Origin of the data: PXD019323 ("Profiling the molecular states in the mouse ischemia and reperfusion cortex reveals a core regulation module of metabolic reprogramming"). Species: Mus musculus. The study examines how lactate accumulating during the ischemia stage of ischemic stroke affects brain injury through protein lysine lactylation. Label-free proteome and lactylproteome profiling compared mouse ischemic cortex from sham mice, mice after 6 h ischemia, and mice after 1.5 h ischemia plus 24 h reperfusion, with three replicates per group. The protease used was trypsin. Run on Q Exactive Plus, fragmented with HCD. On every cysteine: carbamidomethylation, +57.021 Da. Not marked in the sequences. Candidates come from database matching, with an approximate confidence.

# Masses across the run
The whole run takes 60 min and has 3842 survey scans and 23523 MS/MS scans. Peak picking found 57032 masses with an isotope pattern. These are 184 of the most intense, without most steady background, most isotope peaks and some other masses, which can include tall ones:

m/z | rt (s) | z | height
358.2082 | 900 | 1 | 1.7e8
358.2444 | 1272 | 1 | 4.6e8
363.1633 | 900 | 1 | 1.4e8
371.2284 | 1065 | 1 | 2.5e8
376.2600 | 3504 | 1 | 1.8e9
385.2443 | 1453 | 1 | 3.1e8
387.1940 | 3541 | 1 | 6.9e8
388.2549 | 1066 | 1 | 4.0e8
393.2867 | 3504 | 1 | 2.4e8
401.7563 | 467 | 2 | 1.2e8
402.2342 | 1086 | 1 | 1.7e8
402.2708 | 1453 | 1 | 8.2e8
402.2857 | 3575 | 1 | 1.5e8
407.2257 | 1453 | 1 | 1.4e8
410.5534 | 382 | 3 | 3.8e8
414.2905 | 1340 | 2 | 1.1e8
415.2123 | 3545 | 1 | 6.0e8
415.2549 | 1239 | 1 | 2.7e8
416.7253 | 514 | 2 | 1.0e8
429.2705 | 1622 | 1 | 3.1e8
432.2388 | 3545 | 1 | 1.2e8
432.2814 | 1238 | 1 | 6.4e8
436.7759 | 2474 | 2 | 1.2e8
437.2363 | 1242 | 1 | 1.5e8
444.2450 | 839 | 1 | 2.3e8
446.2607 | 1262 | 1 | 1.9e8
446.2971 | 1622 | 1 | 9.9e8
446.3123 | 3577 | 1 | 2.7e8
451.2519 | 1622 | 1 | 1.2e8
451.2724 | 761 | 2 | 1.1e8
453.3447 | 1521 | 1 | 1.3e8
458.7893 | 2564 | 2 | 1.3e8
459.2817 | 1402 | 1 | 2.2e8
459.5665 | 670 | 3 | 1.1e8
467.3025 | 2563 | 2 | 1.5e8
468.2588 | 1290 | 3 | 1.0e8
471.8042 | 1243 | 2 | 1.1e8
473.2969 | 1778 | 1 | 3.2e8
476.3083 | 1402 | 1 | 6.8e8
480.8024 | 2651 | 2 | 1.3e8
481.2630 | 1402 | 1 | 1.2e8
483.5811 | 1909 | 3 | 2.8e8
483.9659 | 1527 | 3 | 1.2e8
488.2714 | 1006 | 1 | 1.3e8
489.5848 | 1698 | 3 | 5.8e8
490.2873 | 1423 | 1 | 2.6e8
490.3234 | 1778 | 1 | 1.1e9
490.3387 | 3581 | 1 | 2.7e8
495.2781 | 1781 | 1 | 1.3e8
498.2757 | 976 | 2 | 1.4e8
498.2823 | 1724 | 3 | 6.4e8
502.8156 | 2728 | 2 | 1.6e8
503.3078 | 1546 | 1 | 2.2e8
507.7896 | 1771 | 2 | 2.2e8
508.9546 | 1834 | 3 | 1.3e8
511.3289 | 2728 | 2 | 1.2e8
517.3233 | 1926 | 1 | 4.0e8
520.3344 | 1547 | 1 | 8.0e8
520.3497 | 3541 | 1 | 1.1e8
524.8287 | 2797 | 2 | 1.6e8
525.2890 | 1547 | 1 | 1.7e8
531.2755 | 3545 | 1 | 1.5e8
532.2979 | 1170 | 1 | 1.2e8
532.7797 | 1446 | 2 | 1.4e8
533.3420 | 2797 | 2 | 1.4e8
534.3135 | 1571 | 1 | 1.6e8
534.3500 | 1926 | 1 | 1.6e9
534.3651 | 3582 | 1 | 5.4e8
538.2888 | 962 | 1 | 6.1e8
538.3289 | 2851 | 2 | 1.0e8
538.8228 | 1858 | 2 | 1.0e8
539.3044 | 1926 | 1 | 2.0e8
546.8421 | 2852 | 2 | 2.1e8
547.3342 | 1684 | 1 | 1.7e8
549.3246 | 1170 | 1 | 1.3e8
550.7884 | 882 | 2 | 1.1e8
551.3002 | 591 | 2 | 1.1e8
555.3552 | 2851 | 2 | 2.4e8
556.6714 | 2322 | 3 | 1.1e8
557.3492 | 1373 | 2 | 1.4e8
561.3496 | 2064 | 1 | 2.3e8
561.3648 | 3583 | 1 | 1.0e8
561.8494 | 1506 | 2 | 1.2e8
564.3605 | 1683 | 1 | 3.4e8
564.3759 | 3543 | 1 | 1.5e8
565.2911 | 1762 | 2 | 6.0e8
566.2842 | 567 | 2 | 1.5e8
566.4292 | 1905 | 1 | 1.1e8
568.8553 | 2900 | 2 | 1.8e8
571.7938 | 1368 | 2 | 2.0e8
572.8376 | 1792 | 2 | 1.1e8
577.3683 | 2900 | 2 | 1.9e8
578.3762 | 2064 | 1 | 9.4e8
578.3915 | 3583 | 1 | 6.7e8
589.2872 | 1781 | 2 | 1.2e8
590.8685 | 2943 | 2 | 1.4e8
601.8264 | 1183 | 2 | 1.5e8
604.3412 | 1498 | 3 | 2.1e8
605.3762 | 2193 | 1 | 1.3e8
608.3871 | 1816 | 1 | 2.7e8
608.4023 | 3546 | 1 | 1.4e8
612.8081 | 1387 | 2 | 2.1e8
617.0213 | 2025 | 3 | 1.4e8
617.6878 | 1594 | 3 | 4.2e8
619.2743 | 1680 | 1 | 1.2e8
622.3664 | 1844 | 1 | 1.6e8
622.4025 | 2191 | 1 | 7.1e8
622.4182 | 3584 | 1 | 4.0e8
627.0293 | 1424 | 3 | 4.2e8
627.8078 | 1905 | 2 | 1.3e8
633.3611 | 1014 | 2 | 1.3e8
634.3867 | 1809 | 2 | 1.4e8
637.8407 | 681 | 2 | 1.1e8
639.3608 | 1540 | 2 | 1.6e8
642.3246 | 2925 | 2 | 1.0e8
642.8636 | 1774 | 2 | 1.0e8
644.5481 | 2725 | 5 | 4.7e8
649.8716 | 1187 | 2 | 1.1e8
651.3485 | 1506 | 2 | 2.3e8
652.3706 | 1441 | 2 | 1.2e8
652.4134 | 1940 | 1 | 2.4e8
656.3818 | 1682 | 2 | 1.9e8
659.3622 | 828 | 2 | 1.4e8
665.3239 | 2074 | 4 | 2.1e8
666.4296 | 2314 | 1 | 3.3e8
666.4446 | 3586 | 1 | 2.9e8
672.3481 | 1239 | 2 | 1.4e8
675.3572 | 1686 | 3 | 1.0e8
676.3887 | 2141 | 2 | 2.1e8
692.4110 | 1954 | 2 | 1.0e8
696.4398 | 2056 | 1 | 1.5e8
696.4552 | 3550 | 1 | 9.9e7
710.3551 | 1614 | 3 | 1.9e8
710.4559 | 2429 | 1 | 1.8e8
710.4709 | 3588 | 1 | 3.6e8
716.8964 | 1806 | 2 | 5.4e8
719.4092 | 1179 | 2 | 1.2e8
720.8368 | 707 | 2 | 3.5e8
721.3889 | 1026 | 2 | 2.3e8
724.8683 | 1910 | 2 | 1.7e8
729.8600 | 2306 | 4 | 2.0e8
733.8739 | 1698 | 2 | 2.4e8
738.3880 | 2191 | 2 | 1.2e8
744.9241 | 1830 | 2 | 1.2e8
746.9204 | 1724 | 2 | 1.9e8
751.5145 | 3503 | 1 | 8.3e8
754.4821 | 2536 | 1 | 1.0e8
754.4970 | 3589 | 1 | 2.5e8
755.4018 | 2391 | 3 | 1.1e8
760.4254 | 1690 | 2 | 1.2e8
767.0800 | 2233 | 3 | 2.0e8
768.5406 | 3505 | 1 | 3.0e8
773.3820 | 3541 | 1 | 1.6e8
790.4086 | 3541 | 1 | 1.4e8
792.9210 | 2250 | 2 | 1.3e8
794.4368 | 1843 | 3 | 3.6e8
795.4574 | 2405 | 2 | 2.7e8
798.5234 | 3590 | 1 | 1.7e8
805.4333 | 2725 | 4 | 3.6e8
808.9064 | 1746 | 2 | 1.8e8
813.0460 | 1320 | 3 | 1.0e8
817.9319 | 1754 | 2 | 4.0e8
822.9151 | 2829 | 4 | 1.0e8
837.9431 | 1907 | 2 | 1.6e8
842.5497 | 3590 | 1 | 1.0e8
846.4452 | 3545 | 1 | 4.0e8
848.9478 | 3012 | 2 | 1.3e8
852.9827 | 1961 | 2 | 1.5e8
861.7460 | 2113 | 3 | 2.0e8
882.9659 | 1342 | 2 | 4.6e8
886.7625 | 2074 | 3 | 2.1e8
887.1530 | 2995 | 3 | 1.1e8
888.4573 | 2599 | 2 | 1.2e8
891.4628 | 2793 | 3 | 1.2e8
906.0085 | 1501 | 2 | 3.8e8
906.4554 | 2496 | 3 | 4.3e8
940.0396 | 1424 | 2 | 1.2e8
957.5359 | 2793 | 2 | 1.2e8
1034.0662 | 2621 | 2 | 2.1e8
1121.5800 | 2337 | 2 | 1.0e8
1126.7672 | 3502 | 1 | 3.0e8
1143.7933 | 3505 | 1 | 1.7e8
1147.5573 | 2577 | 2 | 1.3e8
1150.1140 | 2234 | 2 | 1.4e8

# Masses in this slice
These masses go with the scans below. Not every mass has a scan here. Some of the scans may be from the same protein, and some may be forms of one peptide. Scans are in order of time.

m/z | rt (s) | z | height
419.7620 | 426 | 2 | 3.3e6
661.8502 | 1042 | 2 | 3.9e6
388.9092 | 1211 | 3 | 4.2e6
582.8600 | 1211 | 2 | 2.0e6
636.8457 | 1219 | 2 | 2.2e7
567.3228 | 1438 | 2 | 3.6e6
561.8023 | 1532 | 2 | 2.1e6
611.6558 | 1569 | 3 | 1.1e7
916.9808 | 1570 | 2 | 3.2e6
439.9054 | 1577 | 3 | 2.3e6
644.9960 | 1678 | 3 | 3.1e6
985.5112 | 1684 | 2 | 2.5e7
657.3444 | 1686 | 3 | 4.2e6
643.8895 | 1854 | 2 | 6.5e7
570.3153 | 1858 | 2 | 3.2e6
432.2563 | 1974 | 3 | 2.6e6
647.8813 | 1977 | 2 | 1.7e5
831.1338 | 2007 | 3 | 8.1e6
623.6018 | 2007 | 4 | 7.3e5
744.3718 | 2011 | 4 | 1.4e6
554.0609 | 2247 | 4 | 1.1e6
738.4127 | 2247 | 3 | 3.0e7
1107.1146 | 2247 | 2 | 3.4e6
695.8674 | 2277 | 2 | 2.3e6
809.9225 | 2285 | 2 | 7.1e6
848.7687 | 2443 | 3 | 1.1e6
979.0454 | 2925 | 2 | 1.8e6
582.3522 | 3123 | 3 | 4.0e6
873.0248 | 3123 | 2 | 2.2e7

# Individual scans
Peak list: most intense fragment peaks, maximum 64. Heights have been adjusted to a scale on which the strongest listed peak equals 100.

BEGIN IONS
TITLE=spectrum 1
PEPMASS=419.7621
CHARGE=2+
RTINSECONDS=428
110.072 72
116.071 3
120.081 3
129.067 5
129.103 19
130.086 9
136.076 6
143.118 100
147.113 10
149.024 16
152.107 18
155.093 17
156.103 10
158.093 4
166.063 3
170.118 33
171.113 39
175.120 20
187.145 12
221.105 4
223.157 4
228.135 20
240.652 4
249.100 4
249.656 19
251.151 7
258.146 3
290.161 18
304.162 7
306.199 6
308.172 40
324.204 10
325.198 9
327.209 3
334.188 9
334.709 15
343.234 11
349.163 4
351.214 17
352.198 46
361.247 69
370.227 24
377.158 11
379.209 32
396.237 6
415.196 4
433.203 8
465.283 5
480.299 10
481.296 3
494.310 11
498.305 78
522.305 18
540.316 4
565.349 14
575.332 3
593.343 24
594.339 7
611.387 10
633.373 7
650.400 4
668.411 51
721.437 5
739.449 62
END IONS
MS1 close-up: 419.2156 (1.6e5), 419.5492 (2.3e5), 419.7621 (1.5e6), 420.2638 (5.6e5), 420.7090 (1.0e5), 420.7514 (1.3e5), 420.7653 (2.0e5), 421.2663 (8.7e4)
Assignments:
110.072,Imm-H
129.067,internal AG
129.103,y1-H2O
130.086,y1-NH3
143.118,a2
147.113,y1
171.113,b2
223.157,internal IH-CO
228.135,b3
251.151,internal IH
306.199,y4²⁺
308.172,internal GIH
324.204,internal HK[hydroxyisobutyryl]-CO
334.709,y5²⁺
343.234,y2-H2O
352.198,internal HK[hydroxyisobutyryl]
361.247,y2
370.227,y6²⁺
379.209,internal AGIH
465.283,internal IHK[hydroxyisobutyryl]
498.305,y3
522.305,internal GIHK[hydroxyisobutyryl]
611.387,y4
668.411,y5
739.449,y6
Call: VAGIHK[hydroxyisobutyryl]K, probability 90%
Protein: Large ribosomal subunit protein eL13 (Rpl13, P47963)

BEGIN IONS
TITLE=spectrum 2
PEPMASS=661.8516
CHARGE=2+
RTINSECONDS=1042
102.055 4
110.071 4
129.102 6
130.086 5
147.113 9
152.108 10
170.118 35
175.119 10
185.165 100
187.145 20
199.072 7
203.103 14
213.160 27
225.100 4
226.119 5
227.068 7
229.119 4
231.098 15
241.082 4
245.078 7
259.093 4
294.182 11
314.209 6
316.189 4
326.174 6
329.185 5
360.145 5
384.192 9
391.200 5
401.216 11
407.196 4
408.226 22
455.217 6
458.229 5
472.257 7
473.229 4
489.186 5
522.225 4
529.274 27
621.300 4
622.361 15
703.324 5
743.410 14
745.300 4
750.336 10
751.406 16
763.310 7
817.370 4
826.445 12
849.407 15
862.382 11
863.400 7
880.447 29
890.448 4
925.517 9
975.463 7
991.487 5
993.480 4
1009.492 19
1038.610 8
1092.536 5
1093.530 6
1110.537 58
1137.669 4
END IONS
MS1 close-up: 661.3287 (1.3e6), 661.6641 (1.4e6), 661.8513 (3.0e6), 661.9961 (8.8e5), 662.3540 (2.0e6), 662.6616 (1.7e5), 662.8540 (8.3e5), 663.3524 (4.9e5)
Assignments:
102.055,Imm-E
129.102,y1-H2O
130.086,y1-NH3
147.113,y1
185.165,a2
203.103,internal TE-CO
213.160,b2
231.098,internal TE
241.082,internal EE-H2O
259.093,internal EE
294.182,y2
314.209,b3
329.185,internal K[hydroxyisobutyryl]N
391.200,y3-NH3
408.226,y3
455.217,internal EEK[hydroxyisobutyryl]-H2O
458.229,internal EK[hydroxyisobutyryl]N
473.229,internal EEK[hydroxyisobutyryl]
489.186,internal TEEE
622.361,y4
751.406,y5
880.447,y6
991.487,y7-H2O
1009.492,y7
1092.536,y8-H2O
1093.530,y8-H2O+i
1110.537,y8
Call: VITEEEK[hydroxyisobutyryl]NFK, probability 90%
Protein: Large ribosomal subunit protein eL13 (Rpl13, P47963)

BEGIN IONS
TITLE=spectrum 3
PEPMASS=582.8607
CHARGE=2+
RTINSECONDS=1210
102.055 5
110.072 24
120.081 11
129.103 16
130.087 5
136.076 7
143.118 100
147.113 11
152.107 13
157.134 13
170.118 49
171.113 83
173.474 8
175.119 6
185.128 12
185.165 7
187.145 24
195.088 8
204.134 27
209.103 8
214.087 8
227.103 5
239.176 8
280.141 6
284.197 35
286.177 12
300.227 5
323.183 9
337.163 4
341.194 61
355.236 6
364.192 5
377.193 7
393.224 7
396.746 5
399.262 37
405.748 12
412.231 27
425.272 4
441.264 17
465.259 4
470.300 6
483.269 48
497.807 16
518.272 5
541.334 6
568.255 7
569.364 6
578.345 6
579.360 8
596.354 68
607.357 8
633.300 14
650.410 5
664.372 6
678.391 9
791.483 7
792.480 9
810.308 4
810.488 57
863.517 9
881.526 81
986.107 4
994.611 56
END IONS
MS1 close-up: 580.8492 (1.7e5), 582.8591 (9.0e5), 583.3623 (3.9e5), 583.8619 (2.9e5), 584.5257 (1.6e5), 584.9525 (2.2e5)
Assignments:
110.072,Imm-H
129.103,y1-H2O
130.087,y1-NH3
143.118,a2
147.113,y1
157.134,internal LA-CO
171.113,b2
185.128,internal LA
195.088,internal HG
204.134,y2
209.103,internal AH
280.141,internal AAH
284.197,b3
286.177,internal AK[hydroxyisobutyryl]
323.183,y3-H2O
337.163,internal AAHG
341.194,y3
355.236,b4
393.224,internal LAAH
399.262,internal LAK[hydroxyisobutyryl]
405.748,y7²⁺
412.231,y4
441.264,y8²⁺
470.300,internal AK[hydroxyisobutyryl]LA
483.269,y5
497.807,y9²⁺
569.364,b5
596.354,y6
810.488,y7
881.526,y8
994.611,y9
Call: AVLAK[hydroxyisobutyryl]LAAHGK, probability 90%
Protein: 5'-nucleotidase domain-containing protein 3 (Nt5dc3, Q3UHB1)

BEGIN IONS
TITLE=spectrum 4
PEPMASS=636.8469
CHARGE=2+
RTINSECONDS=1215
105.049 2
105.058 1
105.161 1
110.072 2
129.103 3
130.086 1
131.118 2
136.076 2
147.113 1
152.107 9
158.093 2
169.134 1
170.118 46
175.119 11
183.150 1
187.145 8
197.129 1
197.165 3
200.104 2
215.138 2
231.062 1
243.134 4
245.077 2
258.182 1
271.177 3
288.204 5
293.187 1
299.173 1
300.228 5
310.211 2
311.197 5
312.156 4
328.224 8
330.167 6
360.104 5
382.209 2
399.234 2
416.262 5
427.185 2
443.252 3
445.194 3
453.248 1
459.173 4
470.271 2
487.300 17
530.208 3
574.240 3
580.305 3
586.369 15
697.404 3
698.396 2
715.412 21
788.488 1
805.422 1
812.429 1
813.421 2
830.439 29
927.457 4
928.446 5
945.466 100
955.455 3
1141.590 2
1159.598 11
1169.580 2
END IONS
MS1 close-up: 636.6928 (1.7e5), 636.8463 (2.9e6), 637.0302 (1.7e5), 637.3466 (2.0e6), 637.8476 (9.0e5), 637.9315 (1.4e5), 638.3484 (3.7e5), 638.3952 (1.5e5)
Assignments:
158.093,y1-NH3
175.119,y1
200.104,internal AQ
231.062,internal DD
245.077,internal DE
271.177,y2-NH3
288.204,y2
299.173,internal VAQ
300.228,a2
310.211,b2-H2O
311.197,b2-NH3
328.224,b2
330.167,internal K[hydroxyisobutyryl]D
360.104,internal DDE
399.234,y3-NH3
416.262,y3
443.252,b3
445.194,internal K[hydroxyisobutyryl]DD
459.173,internal DDEV
470.271,y4-NH3
487.300,y4
574.240,internal K[hydroxyisobutyryl]DDE
580.305,y9²⁺
586.369,y5
697.404,y6-H2O
715.412,y6
812.429,y7-H2O
830.439,y7
927.457,y8-H2O
928.446,y8-NH3
945.466,y8
1141.590,y9-H2O
1159.598,y9
Call: LK[hydroxyisobutyryl]DDEVAQLR, probability 90%
Protein: L-lactate dehydrogenase B chain (Ldhb, P16125)

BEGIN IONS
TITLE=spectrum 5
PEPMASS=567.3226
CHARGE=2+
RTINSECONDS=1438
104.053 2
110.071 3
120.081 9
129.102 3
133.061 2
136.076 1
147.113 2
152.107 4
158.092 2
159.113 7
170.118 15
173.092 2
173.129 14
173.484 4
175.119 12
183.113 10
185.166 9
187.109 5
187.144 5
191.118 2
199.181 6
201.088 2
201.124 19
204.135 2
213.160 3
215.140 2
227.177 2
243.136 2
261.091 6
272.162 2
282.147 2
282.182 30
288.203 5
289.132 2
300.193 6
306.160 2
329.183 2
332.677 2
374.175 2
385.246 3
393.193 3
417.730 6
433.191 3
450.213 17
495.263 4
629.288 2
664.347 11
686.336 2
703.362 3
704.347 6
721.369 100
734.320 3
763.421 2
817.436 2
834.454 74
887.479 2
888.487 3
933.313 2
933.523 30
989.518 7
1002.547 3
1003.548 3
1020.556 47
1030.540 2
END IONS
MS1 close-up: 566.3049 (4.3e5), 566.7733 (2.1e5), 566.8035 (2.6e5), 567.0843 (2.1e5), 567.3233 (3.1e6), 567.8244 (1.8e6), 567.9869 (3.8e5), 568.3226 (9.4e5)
Assignments:
104.053,Imm-M
158.092,y1-NH3
159.113,internal SV-CO
173.129,a2
175.119,y1
183.113,b2-H2O
185.166,internal VL-CO
187.109,internal SV
201.124,b2
213.160,internal VL
272.162,internal GK[hydroxyisobutyryl]
282.182,b3-H2O
289.132,y2-NH3
300.193,b3
306.160,y2
329.183,internal GK[hydroxyisobutyryl]G
332.677,y5²⁺
385.246,internal LGK[hydroxyisobutyryl]
393.193,y3
417.730,y7²⁺
433.191,y4-NH3
450.213,y4
664.347,y5
703.362,y6-H2O
704.347,y6-NH3
721.369,y6
834.454,y7
933.523,y8
1002.547,y9-H2O
1003.548,y9-H2O+i
1020.556,y9
Call: ISVLGK[hydroxyisobutyryl]GSMR, probability 90%
Protein: KH domain-containing, RNA-binding, signal transduction-associated protein 1 (Khdrbs1, Q60749)

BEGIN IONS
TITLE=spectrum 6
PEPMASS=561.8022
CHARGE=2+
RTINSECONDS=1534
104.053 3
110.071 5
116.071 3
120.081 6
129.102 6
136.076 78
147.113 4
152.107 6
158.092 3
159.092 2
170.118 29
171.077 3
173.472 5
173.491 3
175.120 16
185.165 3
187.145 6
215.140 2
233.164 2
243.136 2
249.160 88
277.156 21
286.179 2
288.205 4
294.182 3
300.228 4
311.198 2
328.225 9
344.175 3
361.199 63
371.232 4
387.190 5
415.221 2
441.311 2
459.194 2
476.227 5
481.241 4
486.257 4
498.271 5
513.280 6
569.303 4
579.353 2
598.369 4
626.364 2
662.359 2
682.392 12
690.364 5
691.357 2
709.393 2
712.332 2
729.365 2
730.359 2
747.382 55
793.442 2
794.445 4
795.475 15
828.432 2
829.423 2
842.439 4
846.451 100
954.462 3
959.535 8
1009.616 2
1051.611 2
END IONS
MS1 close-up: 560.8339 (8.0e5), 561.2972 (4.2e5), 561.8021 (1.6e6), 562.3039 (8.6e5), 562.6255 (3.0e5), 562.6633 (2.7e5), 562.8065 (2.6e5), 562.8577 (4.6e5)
Assignments:
136.076,Imm-Y
158.092,y1-NH3
159.092,Imm-W
175.120,y1
249.160,a2
277.156,b2
344.175,y2-NH3
361.199,y2
371.232,internal VGK[hydroxyisobutyryl]
387.190,internal GK[hydroxyisobutyryl]D
476.227,y3
486.257,internal VGK[hydroxyisobutyryl]D
690.364,y4
729.365,y5-H2O
730.359,y5-NH3
747.382,y5
828.432,y6-H2O
829.423,y6-NH3
846.451,y6
959.535,y7
Call: YIVGK[hydroxyisobutyryl]DWR, probability 90%
Protein: 5'-nucleotidase domain-containing protein 3 (Nt5dc3, Q3UHB1)

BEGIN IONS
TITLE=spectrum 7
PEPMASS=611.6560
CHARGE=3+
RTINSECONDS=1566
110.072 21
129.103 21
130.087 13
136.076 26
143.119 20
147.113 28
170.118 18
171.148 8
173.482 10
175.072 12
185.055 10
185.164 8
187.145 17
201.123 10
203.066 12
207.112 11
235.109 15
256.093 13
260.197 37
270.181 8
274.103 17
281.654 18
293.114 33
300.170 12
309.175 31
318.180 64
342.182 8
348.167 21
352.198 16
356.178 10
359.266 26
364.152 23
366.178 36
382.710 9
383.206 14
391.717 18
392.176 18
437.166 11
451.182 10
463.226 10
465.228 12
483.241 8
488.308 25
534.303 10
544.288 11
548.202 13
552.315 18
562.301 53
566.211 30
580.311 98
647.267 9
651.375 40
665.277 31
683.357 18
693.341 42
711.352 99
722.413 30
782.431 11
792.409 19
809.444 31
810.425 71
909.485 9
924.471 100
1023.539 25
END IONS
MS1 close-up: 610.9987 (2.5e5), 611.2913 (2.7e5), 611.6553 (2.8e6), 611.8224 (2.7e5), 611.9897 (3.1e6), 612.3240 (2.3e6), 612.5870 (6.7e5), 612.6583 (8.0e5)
Assignments:
110.072,Imm-H
129.103,y1-H2O
130.087,y1-NH3
136.076,Imm-Y
147.113,y1
175.072,internal DS-CO
185.055,internal DS-H2O
201.123,a2
203.066,internal DS
207.112,internal AY-CO
235.109,internal AY
256.093,internal DSA-H2O
260.197,y2
274.103,internal DSA
281.654,b4-H2O²⁺
293.114,internal YE
348.167,b3-H2O
352.198,internal HK[hydroxyisobutyryl]
356.178,b5²⁺
359.266,y3
364.152,internal AYE
366.178,b3
437.166,internal DSAY
451.182,internal SAYE
483.241,internal HK[hydroxyisobutyryl]M
488.308,y4
552.315,a4
562.301,b4-H2O
580.311,b4
651.375,y5
683.357,a5
693.341,b5-H2O
711.352,b5
722.413,y6
782.431,a6
792.409,b6-H2O
809.444,y7
810.425,b6
909.485,b7
924.471,y8
1023.539,y9
Call: EVHK[hydroxyisobutyryl]MVVDSAYEVIK, probability 90%
Protein: L-lactate dehydrogenase B chain (Ldhb, P16125)

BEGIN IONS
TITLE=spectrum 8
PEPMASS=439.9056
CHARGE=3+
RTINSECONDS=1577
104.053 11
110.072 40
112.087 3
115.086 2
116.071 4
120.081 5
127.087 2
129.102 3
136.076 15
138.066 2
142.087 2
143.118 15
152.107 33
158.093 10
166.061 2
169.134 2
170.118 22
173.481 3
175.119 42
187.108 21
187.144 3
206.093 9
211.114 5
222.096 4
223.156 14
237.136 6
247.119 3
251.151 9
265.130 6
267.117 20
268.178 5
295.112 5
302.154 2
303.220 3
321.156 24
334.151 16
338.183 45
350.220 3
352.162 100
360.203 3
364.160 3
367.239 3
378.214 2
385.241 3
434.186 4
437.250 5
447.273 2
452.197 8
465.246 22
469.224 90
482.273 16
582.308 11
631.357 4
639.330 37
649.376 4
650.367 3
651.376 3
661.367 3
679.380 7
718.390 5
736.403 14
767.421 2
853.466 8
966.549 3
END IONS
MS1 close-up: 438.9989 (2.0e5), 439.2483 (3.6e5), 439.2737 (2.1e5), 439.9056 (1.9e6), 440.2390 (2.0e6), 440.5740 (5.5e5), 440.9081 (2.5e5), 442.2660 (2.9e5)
Assignments:
104.053,Imm-M
110.072,Imm-H
112.087,Imm-R-NH3
136.076,Imm-Y
158.093,y1-NH3
175.119,y1
187.108,a2
223.156,internal HI-CO
237.136,internal VH
251.151,internal HI
267.117,internal MY-CO
295.112,internal MY
302.154,internal GIM
321.156,y2-NH3
334.151,b3-H2O
338.183,y2
350.220,internal VHI
352.162,b3
437.250,a4
452.197,y3-NH3
465.246,b4
469.224,y3
582.308,y4
639.330,y5
661.367,b5-H2O
679.380,b5
718.390,b6-H2O
736.403,b6
853.466,y6
966.549,y7
Call: DVHIK[hydroxyisobutyryl]GIMYR, probability 90%
Protein: 5'-nucleotidase domain-containing protein 3 (Nt5dc3, Q3UHB1)

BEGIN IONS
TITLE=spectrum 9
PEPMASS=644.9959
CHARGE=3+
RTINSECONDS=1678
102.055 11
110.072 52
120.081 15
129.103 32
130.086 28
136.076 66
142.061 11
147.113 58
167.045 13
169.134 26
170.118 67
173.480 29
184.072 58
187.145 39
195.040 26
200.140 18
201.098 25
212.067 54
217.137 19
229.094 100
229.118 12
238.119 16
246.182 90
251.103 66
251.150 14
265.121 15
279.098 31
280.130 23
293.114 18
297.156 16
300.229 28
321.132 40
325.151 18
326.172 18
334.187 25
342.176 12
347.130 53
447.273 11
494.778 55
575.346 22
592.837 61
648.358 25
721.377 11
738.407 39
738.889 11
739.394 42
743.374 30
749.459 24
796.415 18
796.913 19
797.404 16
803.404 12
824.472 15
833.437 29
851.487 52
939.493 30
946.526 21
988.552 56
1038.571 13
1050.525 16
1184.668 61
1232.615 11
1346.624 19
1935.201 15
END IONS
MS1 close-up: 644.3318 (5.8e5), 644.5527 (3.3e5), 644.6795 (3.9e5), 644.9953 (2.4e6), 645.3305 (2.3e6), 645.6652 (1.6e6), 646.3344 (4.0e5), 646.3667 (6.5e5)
Assignments:
102.055,Imm-E
110.072,Imm-H
129.103,y1-H2O
130.086,y1-NH3
136.076,Imm-Y
147.113,y1
201.098,a2
212.067,b2-NH3
229.094,b2
229.118,internal ID
246.182,y2
251.103,internal DY-CO
251.150,internal HL
265.121,internal YE-CO
279.098,internal DY
293.114,internal YE
325.151,b3-NH3
326.172,internal EPV
334.187,internal PVH
342.176,b3
447.273,internal PVHL
494.778,y7²⁺
575.346,y4
592.837,y9²⁺
648.358,y10-H2O²⁺
721.377,y5-NH3
738.407,y5
738.889,y11²⁺
796.415,y12²⁺
796.913,y12²⁺+i
824.472,internal PVHLYK[hydroxyisobutyryl]
851.487,y6
988.552,y7
1184.668,y9
Call: NNIDYEPVHLYK[hydroxyisobutyryl]DVK, probability 90%
Protein: 5'-nucleotidase domain-containing protein 3 (Nt5dc3, Q3UHB1)

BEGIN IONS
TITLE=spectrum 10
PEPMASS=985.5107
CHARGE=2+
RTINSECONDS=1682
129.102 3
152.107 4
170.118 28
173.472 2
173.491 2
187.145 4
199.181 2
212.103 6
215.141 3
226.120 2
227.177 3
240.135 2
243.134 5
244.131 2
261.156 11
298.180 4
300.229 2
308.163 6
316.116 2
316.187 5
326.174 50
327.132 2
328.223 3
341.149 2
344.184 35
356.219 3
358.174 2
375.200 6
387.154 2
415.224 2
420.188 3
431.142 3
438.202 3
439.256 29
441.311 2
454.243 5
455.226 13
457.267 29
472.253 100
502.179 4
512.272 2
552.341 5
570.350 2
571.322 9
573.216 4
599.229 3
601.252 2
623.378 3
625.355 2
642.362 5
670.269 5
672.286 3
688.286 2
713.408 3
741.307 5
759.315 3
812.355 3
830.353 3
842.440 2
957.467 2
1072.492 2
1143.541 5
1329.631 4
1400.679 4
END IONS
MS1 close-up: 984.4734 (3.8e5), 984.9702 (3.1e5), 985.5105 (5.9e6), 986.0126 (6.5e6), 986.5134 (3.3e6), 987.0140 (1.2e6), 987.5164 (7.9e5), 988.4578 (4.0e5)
Assignments:
129.102,y1-H2O
199.181,internal LI-CO
212.103,internal PN
227.177,internal LI
244.131,y2-NH3
261.156,y2
300.229,internal K[hydroxyisobutyryl]L-CO
316.116,internal DEA
316.187,a2
326.174,b2-H2O
328.223,internal K[hydroxyisobutyryl]L
344.184,b2
358.174,y3-NH3
375.200,y3
387.154,internal DEAA
431.142,internal ADDE
439.256,b3-H2O
441.311,internal K[hydroxyisobutyryl]LI
454.243,y4-H2O
455.226,y4-NH3
457.267,b3
472.253,y4
552.341,b4-H2O
570.350,b4
571.322,y5
623.378,b5-H2O
642.362,y6
842.440,y8
957.467,y9
1072.492,y10
1143.541,y11
1329.631,y13
1400.679,y14
Call: EK[hydroxyisobutyryl]LIASVADDEAAVPNNK, probability 90%
Protein: L-lactate dehydrogenase B chain (Ldhb, P16125)

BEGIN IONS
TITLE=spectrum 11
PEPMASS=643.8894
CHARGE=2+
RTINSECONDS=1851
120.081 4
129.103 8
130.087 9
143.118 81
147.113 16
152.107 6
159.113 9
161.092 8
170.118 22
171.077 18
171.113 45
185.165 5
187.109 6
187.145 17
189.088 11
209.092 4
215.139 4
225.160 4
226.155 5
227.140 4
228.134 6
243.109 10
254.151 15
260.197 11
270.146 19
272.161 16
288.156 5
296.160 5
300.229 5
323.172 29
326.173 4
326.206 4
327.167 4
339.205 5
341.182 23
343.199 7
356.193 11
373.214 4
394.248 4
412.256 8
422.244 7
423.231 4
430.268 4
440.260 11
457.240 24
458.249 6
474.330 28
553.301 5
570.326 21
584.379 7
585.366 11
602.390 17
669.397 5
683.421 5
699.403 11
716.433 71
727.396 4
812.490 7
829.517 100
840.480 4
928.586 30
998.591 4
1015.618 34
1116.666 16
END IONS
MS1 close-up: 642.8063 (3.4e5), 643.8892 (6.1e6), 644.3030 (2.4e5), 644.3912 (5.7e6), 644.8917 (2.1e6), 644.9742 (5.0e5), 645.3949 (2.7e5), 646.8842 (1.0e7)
Assignments:
129.103,y1-H2O
130.087,y1-NH3
143.118,a2
147.113,y1
159.113,internal SV-CO
161.092,internal TS-CO
171.077,internal TS-H2O
171.113,b2
187.109,internal SV
187.145,internal LT-CO
189.088,internal TS
215.139,internal LT
228.134,internal IN
243.109,internal NQ
254.151,b3-H2O
260.197,y2
270.146,internal TSV-H2O
272.161,b3
288.156,internal TSV
341.182,b4-H2O
343.199,internal QK[hydroxyisobutyryl]
356.193,internal INQ
457.240,internal NQK[hydroxyisobutyryl]
474.330,y3
570.326,internal INQK[hydroxyisobutyryl]
584.379,y4-H2O
585.366,y4-NH3
602.390,y4
699.403,y5-NH3
716.433,y5
812.490,y6-NH3
829.517,y6
928.586,y7
998.591,y8-NH3
1015.618,y8
1116.666,y9
Call: GLTSVINQK[hydroxyisobutyryl]LK, probability 90%
Protein: L-lactate dehydrogenase B chain (Ldhb, P16125)

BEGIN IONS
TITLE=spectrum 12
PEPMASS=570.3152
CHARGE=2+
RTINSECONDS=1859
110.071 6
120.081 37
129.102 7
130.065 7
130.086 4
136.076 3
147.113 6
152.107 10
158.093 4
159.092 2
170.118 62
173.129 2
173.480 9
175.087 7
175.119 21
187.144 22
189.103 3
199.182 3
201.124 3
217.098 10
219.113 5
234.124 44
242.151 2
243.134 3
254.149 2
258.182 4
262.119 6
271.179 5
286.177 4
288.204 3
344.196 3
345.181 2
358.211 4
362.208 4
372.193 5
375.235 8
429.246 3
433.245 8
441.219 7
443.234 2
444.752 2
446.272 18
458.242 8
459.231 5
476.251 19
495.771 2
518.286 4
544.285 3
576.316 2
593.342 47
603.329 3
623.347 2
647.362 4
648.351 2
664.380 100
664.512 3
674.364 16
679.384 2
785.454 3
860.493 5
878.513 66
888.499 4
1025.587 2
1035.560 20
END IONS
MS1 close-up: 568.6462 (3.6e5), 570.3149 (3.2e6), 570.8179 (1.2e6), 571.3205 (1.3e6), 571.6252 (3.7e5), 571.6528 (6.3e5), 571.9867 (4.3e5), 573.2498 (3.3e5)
Assignments:
120.081,Imm-F
158.093,y1-NH3
173.129,internal SL-CO
175.119,y1
201.124,internal SL
219.113,internal AF
234.124,a2
258.182,internal K[hydroxyisobutyryl]A-CO
262.119,b2
271.179,y2-NH3
286.177,internal K[hydroxyisobutyryl]A
288.204,y2
358.211,y3-NH3
362.208,internal FK[hydroxyisobutyryl]
375.235,y3
429.246,y4-NH3
433.245,internal FK[hydroxyisobutyryl]A
446.272,y4
458.242,b3-H2O
476.251,b3
576.316,y5-NH3
593.342,y5
664.380,y6
860.493,y7-H2O
878.513,y7
1025.587,y8
Call: NFK[hydroxyisobutyryl]AFASLR, probability 90%
Protein: Large ribosomal subunit protein eL13 (Rpl13, P47963)

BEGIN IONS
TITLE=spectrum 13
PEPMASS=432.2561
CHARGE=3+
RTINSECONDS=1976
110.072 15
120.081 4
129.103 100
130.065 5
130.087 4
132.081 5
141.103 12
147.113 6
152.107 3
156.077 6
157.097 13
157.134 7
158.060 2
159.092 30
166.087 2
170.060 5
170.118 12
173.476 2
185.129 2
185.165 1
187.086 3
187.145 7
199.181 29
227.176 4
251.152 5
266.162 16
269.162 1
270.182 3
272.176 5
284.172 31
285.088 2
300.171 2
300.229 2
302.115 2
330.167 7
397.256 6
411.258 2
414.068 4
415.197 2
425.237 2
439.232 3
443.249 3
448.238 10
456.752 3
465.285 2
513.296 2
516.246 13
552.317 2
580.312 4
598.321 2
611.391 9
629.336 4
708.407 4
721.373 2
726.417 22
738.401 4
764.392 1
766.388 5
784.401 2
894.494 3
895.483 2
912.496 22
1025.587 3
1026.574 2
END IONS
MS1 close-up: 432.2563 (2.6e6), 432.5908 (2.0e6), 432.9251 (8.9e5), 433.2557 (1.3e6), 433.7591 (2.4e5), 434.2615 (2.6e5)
Assignments:
110.072,Imm-H
129.103,a2
130.087,y1-NH3
147.113,y1
157.097,b2
159.092,Imm-W
199.181,internal LL-CO
227.176,internal LL
251.152,internal IH
266.162,y2-H2O
270.182,b3
272.176,internal LW-CO
284.172,y2
300.171,internal LW
302.115,internal WD
330.167,internal DK[hydroxyisobutyryl]
397.256,y3
415.197,internal LWD
443.249,internal DK[hydroxyisobutyryl]I
448.238,y6-NH3²⁺
456.752,y6²⁺
465.285,internal K[hydroxyisobutyryl]IH
513.296,y7²⁺
516.246,internal WDK[hydroxyisobutyryl]
580.312,internal DK[hydroxyisobutyryl]IH
611.391,y4
629.336,internal LWDK[hydroxyisobutyryl]
708.407,y5-H2O
726.417,y5
894.494,y6-H2O
912.496,y6
1025.587,y7
Call: GVLLWDK[hydroxyisobutyryl]IHK, probability 90%
Protein: 5'-nucleotidase domain-containing protein 3 (Nt5dc3, Q3UHB1)

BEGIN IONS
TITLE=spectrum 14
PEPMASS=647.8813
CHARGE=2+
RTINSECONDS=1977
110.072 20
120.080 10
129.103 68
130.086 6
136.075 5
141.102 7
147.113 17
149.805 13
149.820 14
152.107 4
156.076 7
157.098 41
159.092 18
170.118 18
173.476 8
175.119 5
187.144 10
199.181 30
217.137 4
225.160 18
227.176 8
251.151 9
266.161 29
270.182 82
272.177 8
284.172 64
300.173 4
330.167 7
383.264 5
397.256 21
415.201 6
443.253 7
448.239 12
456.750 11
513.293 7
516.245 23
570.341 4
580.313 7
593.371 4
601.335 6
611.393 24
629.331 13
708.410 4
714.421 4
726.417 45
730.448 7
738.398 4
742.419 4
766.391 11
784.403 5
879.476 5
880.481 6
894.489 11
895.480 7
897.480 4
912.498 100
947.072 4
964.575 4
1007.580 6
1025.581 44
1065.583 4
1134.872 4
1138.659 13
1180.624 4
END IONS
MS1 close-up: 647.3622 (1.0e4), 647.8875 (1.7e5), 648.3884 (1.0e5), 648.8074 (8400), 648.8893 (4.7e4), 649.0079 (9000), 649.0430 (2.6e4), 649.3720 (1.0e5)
Same neutral mass as scan 13, in a different charge state and at about the same time. Shared peaks include that scan's y2, y3, y4, y5, y6, y6²⁺, y7 and y7²⁺.
Assignments:
110.072,Imm-H
129.103,a2
130.086,y1-NH3
147.113,y1
157.098,b2
159.092,Imm-W
199.181,internal LL-CO
227.176,internal LL
251.151,internal IH
266.161,y2-H2O
270.182,b3
272.177,internal LW-CO
284.172,y2
300.173,internal LW
330.167,internal DK[hydroxyisobutyryl]
383.264,b4
397.256,y3
415.201,internal LWD
443.253,internal DK[hydroxyisobutyryl]I
448.239,y6-NH3²⁺
456.750,y6²⁺
513.293,y7²⁺
516.245,internal WDK[hydroxyisobutyryl]
580.313,internal DK[hydroxyisobutyryl]IH
611.393,y4
629.331,internal LWDK[hydroxyisobutyryl]
708.410,y5-H2O
726.417,y5
894.489,y6-H2O
912.498,y6
1007.580,y7-H2O
1025.581,y7
1138.659,y8
Call: GVLLWDK[hydroxyisobutyryl]IHK, probability 90%
Protein: 5'-nucleotidase domain-containing protein 3 (Nt5dc3, Q3UHB1)

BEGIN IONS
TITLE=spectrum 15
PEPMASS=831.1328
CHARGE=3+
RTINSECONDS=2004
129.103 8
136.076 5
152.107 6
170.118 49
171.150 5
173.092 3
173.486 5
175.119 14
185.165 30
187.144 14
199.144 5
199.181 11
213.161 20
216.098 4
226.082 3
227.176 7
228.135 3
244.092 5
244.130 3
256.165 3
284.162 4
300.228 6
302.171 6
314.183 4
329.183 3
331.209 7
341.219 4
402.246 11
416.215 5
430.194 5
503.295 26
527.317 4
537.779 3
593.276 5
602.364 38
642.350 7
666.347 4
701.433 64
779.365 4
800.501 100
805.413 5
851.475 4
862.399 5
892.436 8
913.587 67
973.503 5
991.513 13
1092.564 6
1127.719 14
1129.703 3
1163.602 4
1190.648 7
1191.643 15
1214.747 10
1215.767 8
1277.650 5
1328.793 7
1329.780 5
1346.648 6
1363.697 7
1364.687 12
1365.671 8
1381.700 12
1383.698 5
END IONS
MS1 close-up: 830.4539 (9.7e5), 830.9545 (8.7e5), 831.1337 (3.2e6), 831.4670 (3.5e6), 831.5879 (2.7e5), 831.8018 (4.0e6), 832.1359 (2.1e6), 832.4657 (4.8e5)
Assignments:
136.076,Imm-Y
171.150,internal VV-CO
173.092,internal TA
175.119,y1
185.165,a2
199.144,internal VV
213.161,b2
228.135,internal AGV
244.130,internal DK
284.162,internal SK[hydroxyisobutyryl]-H2O
302.171,internal SK[hydroxyisobutyryl]
314.183,y3-NH3
329.183,internal VTAG
331.209,y3
402.246,y4
416.215,internal NSK[hydroxyisobutyryl]
430.194,internal ADKD
503.295,y5
527.317,b5
537.779,b10-H2O²⁺
602.364,y6
642.350,b6
701.433,y7
800.501,y8
805.413,b7
892.436,b8
913.587,y9
973.503,b9-H2O
991.513,b9
1092.564,b10
1127.719,y10
1163.602,b11
1214.747,y11
1277.650,b12
1328.793,y12
1364.687,b13
Call: IVADKDYSVTANSK[hydroxyisobutyryl]IVVVTAGVR, probability 90%
Protein: L-lactate dehydrogenase B chain (Ldhb, P16125)

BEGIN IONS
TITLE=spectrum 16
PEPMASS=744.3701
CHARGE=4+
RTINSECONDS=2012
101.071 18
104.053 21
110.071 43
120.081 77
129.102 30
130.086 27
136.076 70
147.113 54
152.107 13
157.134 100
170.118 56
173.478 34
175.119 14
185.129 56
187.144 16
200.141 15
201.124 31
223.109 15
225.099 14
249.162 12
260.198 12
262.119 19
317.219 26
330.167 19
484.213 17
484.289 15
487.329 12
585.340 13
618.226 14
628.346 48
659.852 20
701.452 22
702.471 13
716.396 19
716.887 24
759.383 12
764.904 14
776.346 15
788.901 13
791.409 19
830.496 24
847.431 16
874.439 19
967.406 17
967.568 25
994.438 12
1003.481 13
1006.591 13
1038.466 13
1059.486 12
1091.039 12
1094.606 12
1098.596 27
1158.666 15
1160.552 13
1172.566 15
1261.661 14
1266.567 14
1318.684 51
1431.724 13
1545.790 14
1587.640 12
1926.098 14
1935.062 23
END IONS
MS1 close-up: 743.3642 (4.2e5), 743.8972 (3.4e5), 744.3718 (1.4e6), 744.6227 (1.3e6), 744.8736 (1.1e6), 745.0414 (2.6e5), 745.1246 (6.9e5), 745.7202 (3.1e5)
Assignments:
101.071,Imm-Q
104.053,Imm-M
110.071,Imm-H
120.081,Imm-F
129.102,y1-H2O
130.086,y1-NH3
136.076,Imm-Y
147.113,y1
157.134,a2
185.129,b2
225.099,internal HS
260.198,y2
262.119,internal FN
317.219,y3
484.289,y8²⁺
487.329,y5
659.852,y11²⁺
701.452,y6
716.396,y12²⁺
764.904,y13-NH3²⁺
830.496,y7
967.568,y8
1003.481,y17-NH3²⁺
1091.039,y19²⁺
1098.596,y9
1261.661,y10
1318.684,y11
1545.790,y13
Call: LASEQQHSAQAMFNLGYMHEK[hydroxyisobutyryl]GLGIK, probability 90%
Protein: Protein sel-1 homolog 1 (Sel1l, Q9Z2G6)

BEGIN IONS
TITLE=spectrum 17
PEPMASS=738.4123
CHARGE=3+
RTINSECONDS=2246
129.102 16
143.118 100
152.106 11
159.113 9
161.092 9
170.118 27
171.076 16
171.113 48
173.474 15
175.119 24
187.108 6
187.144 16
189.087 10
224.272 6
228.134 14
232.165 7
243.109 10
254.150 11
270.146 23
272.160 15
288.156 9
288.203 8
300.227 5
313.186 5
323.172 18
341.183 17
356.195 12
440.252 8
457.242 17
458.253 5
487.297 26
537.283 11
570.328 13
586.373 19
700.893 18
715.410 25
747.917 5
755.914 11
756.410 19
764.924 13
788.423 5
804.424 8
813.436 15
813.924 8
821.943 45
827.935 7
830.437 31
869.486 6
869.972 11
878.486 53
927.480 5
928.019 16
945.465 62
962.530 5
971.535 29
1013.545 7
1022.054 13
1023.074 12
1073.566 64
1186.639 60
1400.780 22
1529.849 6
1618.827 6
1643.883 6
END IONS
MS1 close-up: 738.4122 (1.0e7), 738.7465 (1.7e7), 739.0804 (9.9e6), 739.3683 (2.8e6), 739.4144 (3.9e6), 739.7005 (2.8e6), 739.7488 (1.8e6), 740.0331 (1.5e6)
Compared with scan 11, the neutral mass is about 926.45 Da heavier. The peaks in common include that scan's b2 and b3. Shifted by that mass: scan 11's y1 to 1073.566 (y9 here), y2 to 1186.639 (y10 here), y3 to 1400.780 (y11 here).
Assignments:
143.118,a2
159.113,internal SV-CO
161.092,internal TS-CO
171.076,internal TS-H2O
171.113,b2
175.119,y1
187.108,internal SV
189.087,internal TS
228.134,internal IN
243.109,internal NQ
254.150,b3-H2O
270.146,internal TSV-H2O
272.160,b3
288.156,internal TSV
288.203,y2
313.186,internal AQL
341.183,b4-H2O
356.195,internal INQ
440.252,b5-H2O
457.242,internal NQK[hydroxyisobutyryl]
487.297,y4
537.283,y9²⁺
570.328,internal INQK[hydroxyisobutyryl]
586.373,y5
700.893,y11²⁺
715.410,y6
755.914,y12-H2O²⁺
756.410,y12-NH3²⁺
764.924,y12²⁺
821.943,y13²⁺
830.437,y7
869.486,y14-H2O²⁺
869.972,y14-NH3²⁺
878.486,y14²⁺
928.019,y15²⁺
945.465,y8
962.530,y16-H2O²⁺
971.535,y16²⁺
1013.545,y17-NH3²⁺
1022.054,y17²⁺
1073.566,y9
1186.639,y10
1400.780,y11
Call: GLTSVINQK[hydroxyisobutyryl]LKDDEVAQLR, probability 90%
Protein: L-lactate dehydrogenase B chain (Ldhb, P16125)

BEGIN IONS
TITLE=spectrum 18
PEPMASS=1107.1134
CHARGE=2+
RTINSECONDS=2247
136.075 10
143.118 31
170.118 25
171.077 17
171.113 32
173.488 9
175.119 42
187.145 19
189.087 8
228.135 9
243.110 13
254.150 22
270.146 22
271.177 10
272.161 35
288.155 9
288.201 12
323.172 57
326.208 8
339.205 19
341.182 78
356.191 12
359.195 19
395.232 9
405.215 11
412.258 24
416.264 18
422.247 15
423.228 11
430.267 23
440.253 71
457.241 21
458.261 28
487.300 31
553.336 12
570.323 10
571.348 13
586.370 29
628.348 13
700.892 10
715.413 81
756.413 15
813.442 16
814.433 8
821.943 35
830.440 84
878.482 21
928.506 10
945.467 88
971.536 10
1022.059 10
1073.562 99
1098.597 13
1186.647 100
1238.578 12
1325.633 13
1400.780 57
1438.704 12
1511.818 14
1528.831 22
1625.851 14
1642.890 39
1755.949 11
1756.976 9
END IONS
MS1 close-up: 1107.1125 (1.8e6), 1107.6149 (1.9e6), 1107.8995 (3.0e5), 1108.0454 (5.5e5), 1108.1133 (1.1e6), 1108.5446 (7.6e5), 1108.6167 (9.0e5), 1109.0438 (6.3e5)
Same neutral mass as scan 17, in a different charge state and at about the same time. The peaks in common include scan 17's y9, y10, y11, y11²⁺, y13²⁺, y14²⁺, y16²⁺ and y17²⁺.
Assignments:
143.118,a2
171.077,internal TS-H2O
171.113,b2
175.119,y1
189.087,internal TS
228.135,internal IN
243.110,internal NQ
254.150,b3-H2O
270.146,internal TSV-H2O
271.177,y2-NH3
272.161,b3
288.155,internal TSV
288.201,y2
341.182,b4-H2O
356.191,internal INQ
359.195,b4
412.258,internal VAQL
416.264,y3
430.267,a5
440.253,b5-H2O
457.241,internal NQK[hydroxyisobutyryl]
458.261,b5
487.300,y4
553.336,b6-H2O
570.323,internal INQK[hydroxyisobutyryl]
571.348,b6
586.370,y5
700.892,y11²⁺
715.413,y6
756.413,y12-NH3²⁺
813.442,b8
814.433,b14²⁺
821.943,y13²⁺
830.440,y7
878.482,y14²⁺
945.467,y8
971.536,y16²⁺
1022.059,y17²⁺
1073.562,y9
1098.597,parent-NH3²⁺
1186.647,y10
1400.780,y11
1511.818,y12-NH3
1528.831,y12
1625.851,y13-NH3
1642.890,y13
1755.949,y14
Call: GLTSVINQK[hydroxyisobutyryl]LKDDEVAQLR, probability 90%
Protein: L-lactate dehydrogenase B chain (Ldhb, P16125)

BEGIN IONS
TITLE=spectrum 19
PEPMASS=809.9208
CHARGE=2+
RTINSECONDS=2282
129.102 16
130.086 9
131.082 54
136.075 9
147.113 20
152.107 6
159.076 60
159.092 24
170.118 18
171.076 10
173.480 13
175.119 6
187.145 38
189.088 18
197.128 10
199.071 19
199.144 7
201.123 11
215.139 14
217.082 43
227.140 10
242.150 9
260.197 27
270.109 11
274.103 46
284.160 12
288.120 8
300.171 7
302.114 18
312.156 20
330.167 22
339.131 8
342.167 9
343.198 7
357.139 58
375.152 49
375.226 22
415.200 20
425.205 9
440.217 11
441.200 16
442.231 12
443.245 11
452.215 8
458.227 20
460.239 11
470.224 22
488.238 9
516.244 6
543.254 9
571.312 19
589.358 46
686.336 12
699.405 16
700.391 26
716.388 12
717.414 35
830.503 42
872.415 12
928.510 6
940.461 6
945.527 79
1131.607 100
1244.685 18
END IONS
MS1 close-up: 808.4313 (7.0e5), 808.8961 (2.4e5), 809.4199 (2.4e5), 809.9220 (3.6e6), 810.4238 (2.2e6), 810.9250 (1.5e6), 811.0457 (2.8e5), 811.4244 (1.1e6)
Assignments:
129.102,y1-H2O
130.086,y1-NH3
131.082,a2
147.113,y1
159.076,b2
159.092,Imm-W
187.145,internal TL-CO
189.088,internal DT-CO
197.128,internal TL-H2O
199.071,internal DT-H2O
215.139,internal TL
217.082,internal DT
242.150,internal IQ
260.197,y2
270.109,internal ADT-H2O
274.103,b3
288.120,internal ADT
300.171,internal LW
302.114,internal WD
330.167,internal K[hydroxyisobutyryl]D
343.198,internal QK[hydroxyisobutyryl]
357.139,b4-H2O
375.152,b4
375.226,y3
415.200,internal LWD
458.227,internal QK[hydroxyisobutyryl]D
460.239,a5
470.224,b5-H2O
488.238,b5
516.244,internal DTLW
543.254,internal WDIQ
571.312,internal DIQK[hydroxyisobutyryl]
589.358,y4
699.405,y5-H2O
700.391,y5-NH3
717.414,y5
830.503,y6
928.510,y7-NH3
945.527,y7
1131.607,y8
1244.685,y9
Call: SADTLWDIQK[hydroxyisobutyryl]DLK, probability 90%
Protein: L-lactate dehydrogenase B chain (Ldhb, P16125)

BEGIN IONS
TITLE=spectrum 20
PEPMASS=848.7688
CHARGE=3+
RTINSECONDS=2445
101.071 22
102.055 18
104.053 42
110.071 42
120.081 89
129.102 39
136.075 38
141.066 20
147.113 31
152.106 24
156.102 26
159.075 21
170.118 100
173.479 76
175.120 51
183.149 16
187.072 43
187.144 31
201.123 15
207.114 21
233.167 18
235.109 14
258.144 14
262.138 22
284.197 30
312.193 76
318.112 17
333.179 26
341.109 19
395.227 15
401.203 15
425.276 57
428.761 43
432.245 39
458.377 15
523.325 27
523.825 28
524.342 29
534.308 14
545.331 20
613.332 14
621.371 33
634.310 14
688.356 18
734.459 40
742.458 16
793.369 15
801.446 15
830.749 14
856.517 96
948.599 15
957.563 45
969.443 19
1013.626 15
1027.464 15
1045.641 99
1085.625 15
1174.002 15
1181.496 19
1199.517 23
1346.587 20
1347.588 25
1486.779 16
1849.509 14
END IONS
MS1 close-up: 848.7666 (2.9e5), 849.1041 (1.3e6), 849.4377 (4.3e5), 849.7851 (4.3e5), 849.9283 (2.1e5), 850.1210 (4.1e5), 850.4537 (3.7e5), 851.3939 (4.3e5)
Assignments:
101.071,Imm-Q
102.055,Imm-E
104.053,Imm-M
110.071,Imm-H
120.081,Imm-F
129.102,y1-H2O
147.113,y1
159.075,a2
187.072,b2
258.144,internal GSL
262.138,y2
284.197,internal IVA
318.112,b3
333.179,y3
425.276,internal PK[hydroxyisobutyryl]I
428.761,y7²⁺
432.245,y4
524.342,internal PK[hydroxyisobutyryl]IV
534.308,y9-H2O²⁺
545.331,y5
856.517,y7
957.563,y8
1085.625,y9
1181.496,b11-H2O
1199.517,b11
1346.587,b12
1347.588,b12+i
Call: GEMMDLQHGSLFLQTPK[hydroxyisobutyryl]IVADK, probability 90%
Protein: L-lactate dehydrogenase B chain (Ldhb, P16125)

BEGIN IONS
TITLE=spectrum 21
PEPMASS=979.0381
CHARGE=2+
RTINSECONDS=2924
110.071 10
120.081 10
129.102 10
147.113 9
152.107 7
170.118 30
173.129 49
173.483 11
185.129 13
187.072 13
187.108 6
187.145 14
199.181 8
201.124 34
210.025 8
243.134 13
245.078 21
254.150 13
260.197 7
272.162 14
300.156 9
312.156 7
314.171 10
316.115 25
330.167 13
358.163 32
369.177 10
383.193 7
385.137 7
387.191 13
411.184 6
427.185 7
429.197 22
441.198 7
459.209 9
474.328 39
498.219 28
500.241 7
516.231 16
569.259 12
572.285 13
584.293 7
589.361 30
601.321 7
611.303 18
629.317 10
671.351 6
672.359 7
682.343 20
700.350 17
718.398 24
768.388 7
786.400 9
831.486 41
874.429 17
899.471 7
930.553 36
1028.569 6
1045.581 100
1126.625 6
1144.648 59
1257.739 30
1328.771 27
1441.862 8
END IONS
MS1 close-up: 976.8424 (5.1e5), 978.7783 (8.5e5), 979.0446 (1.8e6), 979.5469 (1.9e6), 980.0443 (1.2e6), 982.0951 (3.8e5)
Assignments:
129.102,y1-H2O
147.113,y1
173.129,a2
185.129,internal LA
187.072,internal AD
201.124,b2
243.134,internal EL
245.078,internal DE
254.150,b3-H2O
260.197,y2
272.162,b3
300.156,internal LAD
314.171,internal ELA
316.115,internal ADE
330.167,internal DK[hydroxyisobutyryl]
358.163,internal DEL
369.177,b4-H2O
387.191,b4
429.197,internal LADE
441.198,internal EDK[hydroxyisobutyryl]-H2O
459.209,internal EDK[hydroxyisobutyryl]
474.328,y3
498.219,b5-H2O
516.231,b5
589.361,y4
601.321,a6
611.303,b6-H2O
629.317,b6
672.359,a7
682.343,b7-H2O
700.350,b7
718.398,y5
831.486,y6
930.553,y7
1045.581,y8
1144.648,y9
1257.739,y10
1328.771,y11
1441.862,y12
Call: SLADELALVDVLEDK[hydroxyisobutyryl]LK, probability 90%
Protein: L-lactate dehydrogenase B chain (Ldhb, P16125)

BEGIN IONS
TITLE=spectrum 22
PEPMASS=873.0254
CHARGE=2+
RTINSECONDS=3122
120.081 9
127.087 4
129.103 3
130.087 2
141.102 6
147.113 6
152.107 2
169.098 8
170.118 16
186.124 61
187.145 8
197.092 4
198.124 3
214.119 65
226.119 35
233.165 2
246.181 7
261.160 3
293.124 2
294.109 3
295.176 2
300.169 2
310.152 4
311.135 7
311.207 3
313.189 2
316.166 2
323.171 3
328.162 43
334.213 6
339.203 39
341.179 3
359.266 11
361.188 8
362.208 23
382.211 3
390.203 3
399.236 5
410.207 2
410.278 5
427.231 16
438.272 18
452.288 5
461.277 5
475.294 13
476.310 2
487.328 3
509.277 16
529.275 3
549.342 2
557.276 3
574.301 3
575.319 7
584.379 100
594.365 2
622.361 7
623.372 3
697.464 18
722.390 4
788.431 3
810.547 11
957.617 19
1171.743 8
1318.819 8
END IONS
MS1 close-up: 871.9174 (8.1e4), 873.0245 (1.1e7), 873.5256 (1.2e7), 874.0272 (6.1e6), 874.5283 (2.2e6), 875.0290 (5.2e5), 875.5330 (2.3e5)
Assignments:
120.081,Imm-F
129.103,y1-H2O
130.087,y1-NH3
147.113,y1
186.124,a2
197.092,b2-NH3
198.124,internal PQ-CO
214.119,b2
226.119,internal PQ
233.165,internal FI-CO
246.181,y2
261.160,internal FI
300.169,a3
310.152,b3-H2O
311.135,b3-NH3
313.189,internal VNV
328.162,b3
334.213,internal FK[hydroxyisobutyryl]-CO
339.203,internal IPQ
359.266,y3
361.188,internal NVF
362.208,internal FK[hydroxyisobutyryl]
399.236,a4
410.207,b4-NH3
427.231,b4
438.272,internal PQIV
452.288,internal IIPQ
461.277,internal VFK[hydroxyisobutyryl]
475.294,internal K[hydroxyisobutyryl]FI
487.328,y4
509.277,internal FK[hydroxyisobutyryl]F
557.276,b5-NH3
574.301,b5
575.319,internal NVFK[hydroxyisobutyryl]
584.379,y5
622.361,internal FK[hydroxyisobutyryl]FI
697.464,y6
788.431,b6
810.547,y7
957.617,y8
1171.743,y9
1318.819,y10
Call: NVNVFK[hydroxyisobutyryl]FIIPQIVK, probability 90%
Protein: L-lactate dehydrogenase B chain (Ldhb, P16125)

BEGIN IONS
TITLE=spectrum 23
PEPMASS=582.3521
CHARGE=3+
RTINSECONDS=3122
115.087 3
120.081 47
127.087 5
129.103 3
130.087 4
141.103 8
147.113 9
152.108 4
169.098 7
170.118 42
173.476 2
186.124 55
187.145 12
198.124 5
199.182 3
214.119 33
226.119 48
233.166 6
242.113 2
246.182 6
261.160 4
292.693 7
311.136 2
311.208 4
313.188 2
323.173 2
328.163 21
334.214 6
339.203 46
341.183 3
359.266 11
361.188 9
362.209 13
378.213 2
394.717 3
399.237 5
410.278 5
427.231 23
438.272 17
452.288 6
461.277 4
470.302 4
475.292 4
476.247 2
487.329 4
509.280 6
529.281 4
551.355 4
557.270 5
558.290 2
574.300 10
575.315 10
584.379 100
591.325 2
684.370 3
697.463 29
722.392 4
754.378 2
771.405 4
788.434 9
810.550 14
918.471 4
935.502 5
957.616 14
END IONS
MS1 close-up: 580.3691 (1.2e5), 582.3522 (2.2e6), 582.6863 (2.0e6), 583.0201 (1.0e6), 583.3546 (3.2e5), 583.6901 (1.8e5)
The same neutral mass as scan 22, in a different charge state and at about the same time. Recurring here: that scan's y1, y2, y3, y4, y5, y6, y7 and y8.
Assignments:
120.081,Imm-F
129.103,y1-H2O
130.087,y1-NH3
147.113,y1
186.124,a2
198.124,internal PQ-CO
214.119,b2
226.119,internal PQ
233.166,internal FI-CO
246.182,y2
261.160,internal FI
292.693,y5²⁺
311.136,b3-NH3
313.188,internal VNV
328.163,b3
334.214,internal FK[hydroxyisobutyryl]-CO
339.203,internal IPQ
359.266,y3
361.188,internal NVF
362.209,internal FK[hydroxyisobutyryl]
394.717,b6²⁺
399.237,a4
427.231,b4
438.272,internal PQIV
452.288,internal IIPQ
461.277,internal VFK[hydroxyisobutyryl]
470.302,y4-NH3
475.292,internal K[hydroxyisobutyryl]FI
487.329,y4
509.280,internal FK[hydroxyisobutyryl]F
557.270,b5-NH3
574.300,b5
584.379,y5
697.463,y6
771.405,b6-NH3
788.434,b6
810.550,y7
918.471,b7-NH3
935.502,b7
957.616,y8
Call: NVNVFK[hydroxyisobutyryl]FIIPQIVK, probability 90%
Protein: L-lactate dehydrogenase B chain (Ldhb, P16125)

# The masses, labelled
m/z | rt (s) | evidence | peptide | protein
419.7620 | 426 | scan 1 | VAGIHK[hydroxyisobutyryl]K | Rpl13
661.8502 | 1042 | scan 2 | VITEEEK[hydroxyisobutyryl]NFK | Rpl13
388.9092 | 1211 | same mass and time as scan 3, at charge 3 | AVLAK[hydroxyisobutyryl]LAAHGK | Nt5dc3
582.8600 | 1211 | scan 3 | AVLAK[hydroxyisobutyryl]LAAHGK | Nt5dc3
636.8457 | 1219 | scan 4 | LK[hydroxyisobutyryl]DDEVAQLR | Ldhb
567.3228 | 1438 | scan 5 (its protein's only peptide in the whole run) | ISVLGK[hydroxyisobutyryl]GSMR | Khdrbs1 (rests on one peptide)
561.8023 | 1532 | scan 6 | YIVGK[hydroxyisobutyryl]DWR | Nt5dc3
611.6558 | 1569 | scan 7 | EVHK[hydroxyisobutyryl]MVVDSAYEVIK | Ldhb
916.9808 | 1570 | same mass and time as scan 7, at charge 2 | EVHK[hydroxyisobutyryl]MVVDSAYEVIK | Ldhb
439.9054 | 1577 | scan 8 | DVHIK[hydroxyisobutyryl]GIMYR | Nt5dc3
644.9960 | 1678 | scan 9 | NNIDYEPVHLYK[hydroxyisobutyryl]DVK | Nt5dc3
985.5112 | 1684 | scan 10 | EK[hydroxyisobutyryl]LIASVADDEAAVPNNK | Ldhb
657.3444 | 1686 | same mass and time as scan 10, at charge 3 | EK[hydroxyisobutyryl]LIASVADDEAAVPNNK | Ldhb
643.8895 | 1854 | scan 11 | GLTSVINQK[hydroxyisobutyryl]LK | Ldhb
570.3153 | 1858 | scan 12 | NFK[hydroxyisobutyryl]AFASLR | Rpl13
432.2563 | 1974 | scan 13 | GVLLWDK[hydroxyisobutyryl]IHK | Nt5dc3
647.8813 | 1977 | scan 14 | GVLLWDK[hydroxyisobutyryl]IHK | Nt5dc3
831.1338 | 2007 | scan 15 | IVADKDYSVTANSK[hydroxyisobutyryl]IVVVTAGVR | Ldhb
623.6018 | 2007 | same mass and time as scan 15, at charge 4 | IVADKDYSVTANSK[hydroxyisobutyryl]IVVVTAGVR | Ldhb
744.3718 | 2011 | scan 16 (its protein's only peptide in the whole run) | LASEQQHSAQAMFNLGYMHEK[hydroxyisobutyryl]GLGIK | Sel1l (rests on one peptide)
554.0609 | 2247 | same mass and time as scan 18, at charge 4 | GLTSVINQK[hydroxyisobutyryl]LKDDEVAQLR | Ldhb
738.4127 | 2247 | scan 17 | GLTSVINQK[hydroxyisobutyryl]LKDDEVAQLR | Ldhb
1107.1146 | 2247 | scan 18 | GLTSVINQK[hydroxyisobutyryl]LKDDEVAQLR | Ldhb
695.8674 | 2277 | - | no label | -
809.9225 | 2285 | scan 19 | SADTLWDIQK[hydroxyisobutyryl]DLK | Ldhb
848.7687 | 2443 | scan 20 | GEMMDLQHGSLFLQTPK[hydroxyisobutyryl]IVADK | Ldhb
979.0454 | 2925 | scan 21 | SLADELALVDVLEDK[hydroxyisobutyryl]LK | Ldhb
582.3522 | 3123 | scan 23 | NVNVFK[hydroxyisobutyryl]FIIPQIVK | Ldhb
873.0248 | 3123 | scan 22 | NVNVFK[hydroxyisobutyryl]FIIPQIVK | Ldhb

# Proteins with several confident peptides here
- Scans 1, 2 and 12: 3 peptides of Large ribosomal subunit protein eL13 (Rpl13, P47963). These scans cover residues 83-89 and 168-183 of its 211 residues.
- Scans 3, 6, 8, 9, 13 and 14: 5 peptides of 5'-nucleotidase domain-containing protein 3 (Nt5dc3, Q3UHB1). These scans cover residues 235-249, 254-263, 281-291, 310-317 and 347-356 of its 546 residues.
- Scans 4, 7, 10, 11, 15, 17, 18, 19, 20, 21, 22 and 23: 10 peptides of L-lactate dehydrogenase B chain (Ldhb, P16125). These scans cover residues 6-23, 44-100, 114-127, 230-244, 300-318 and 320-332 of its 334 residues.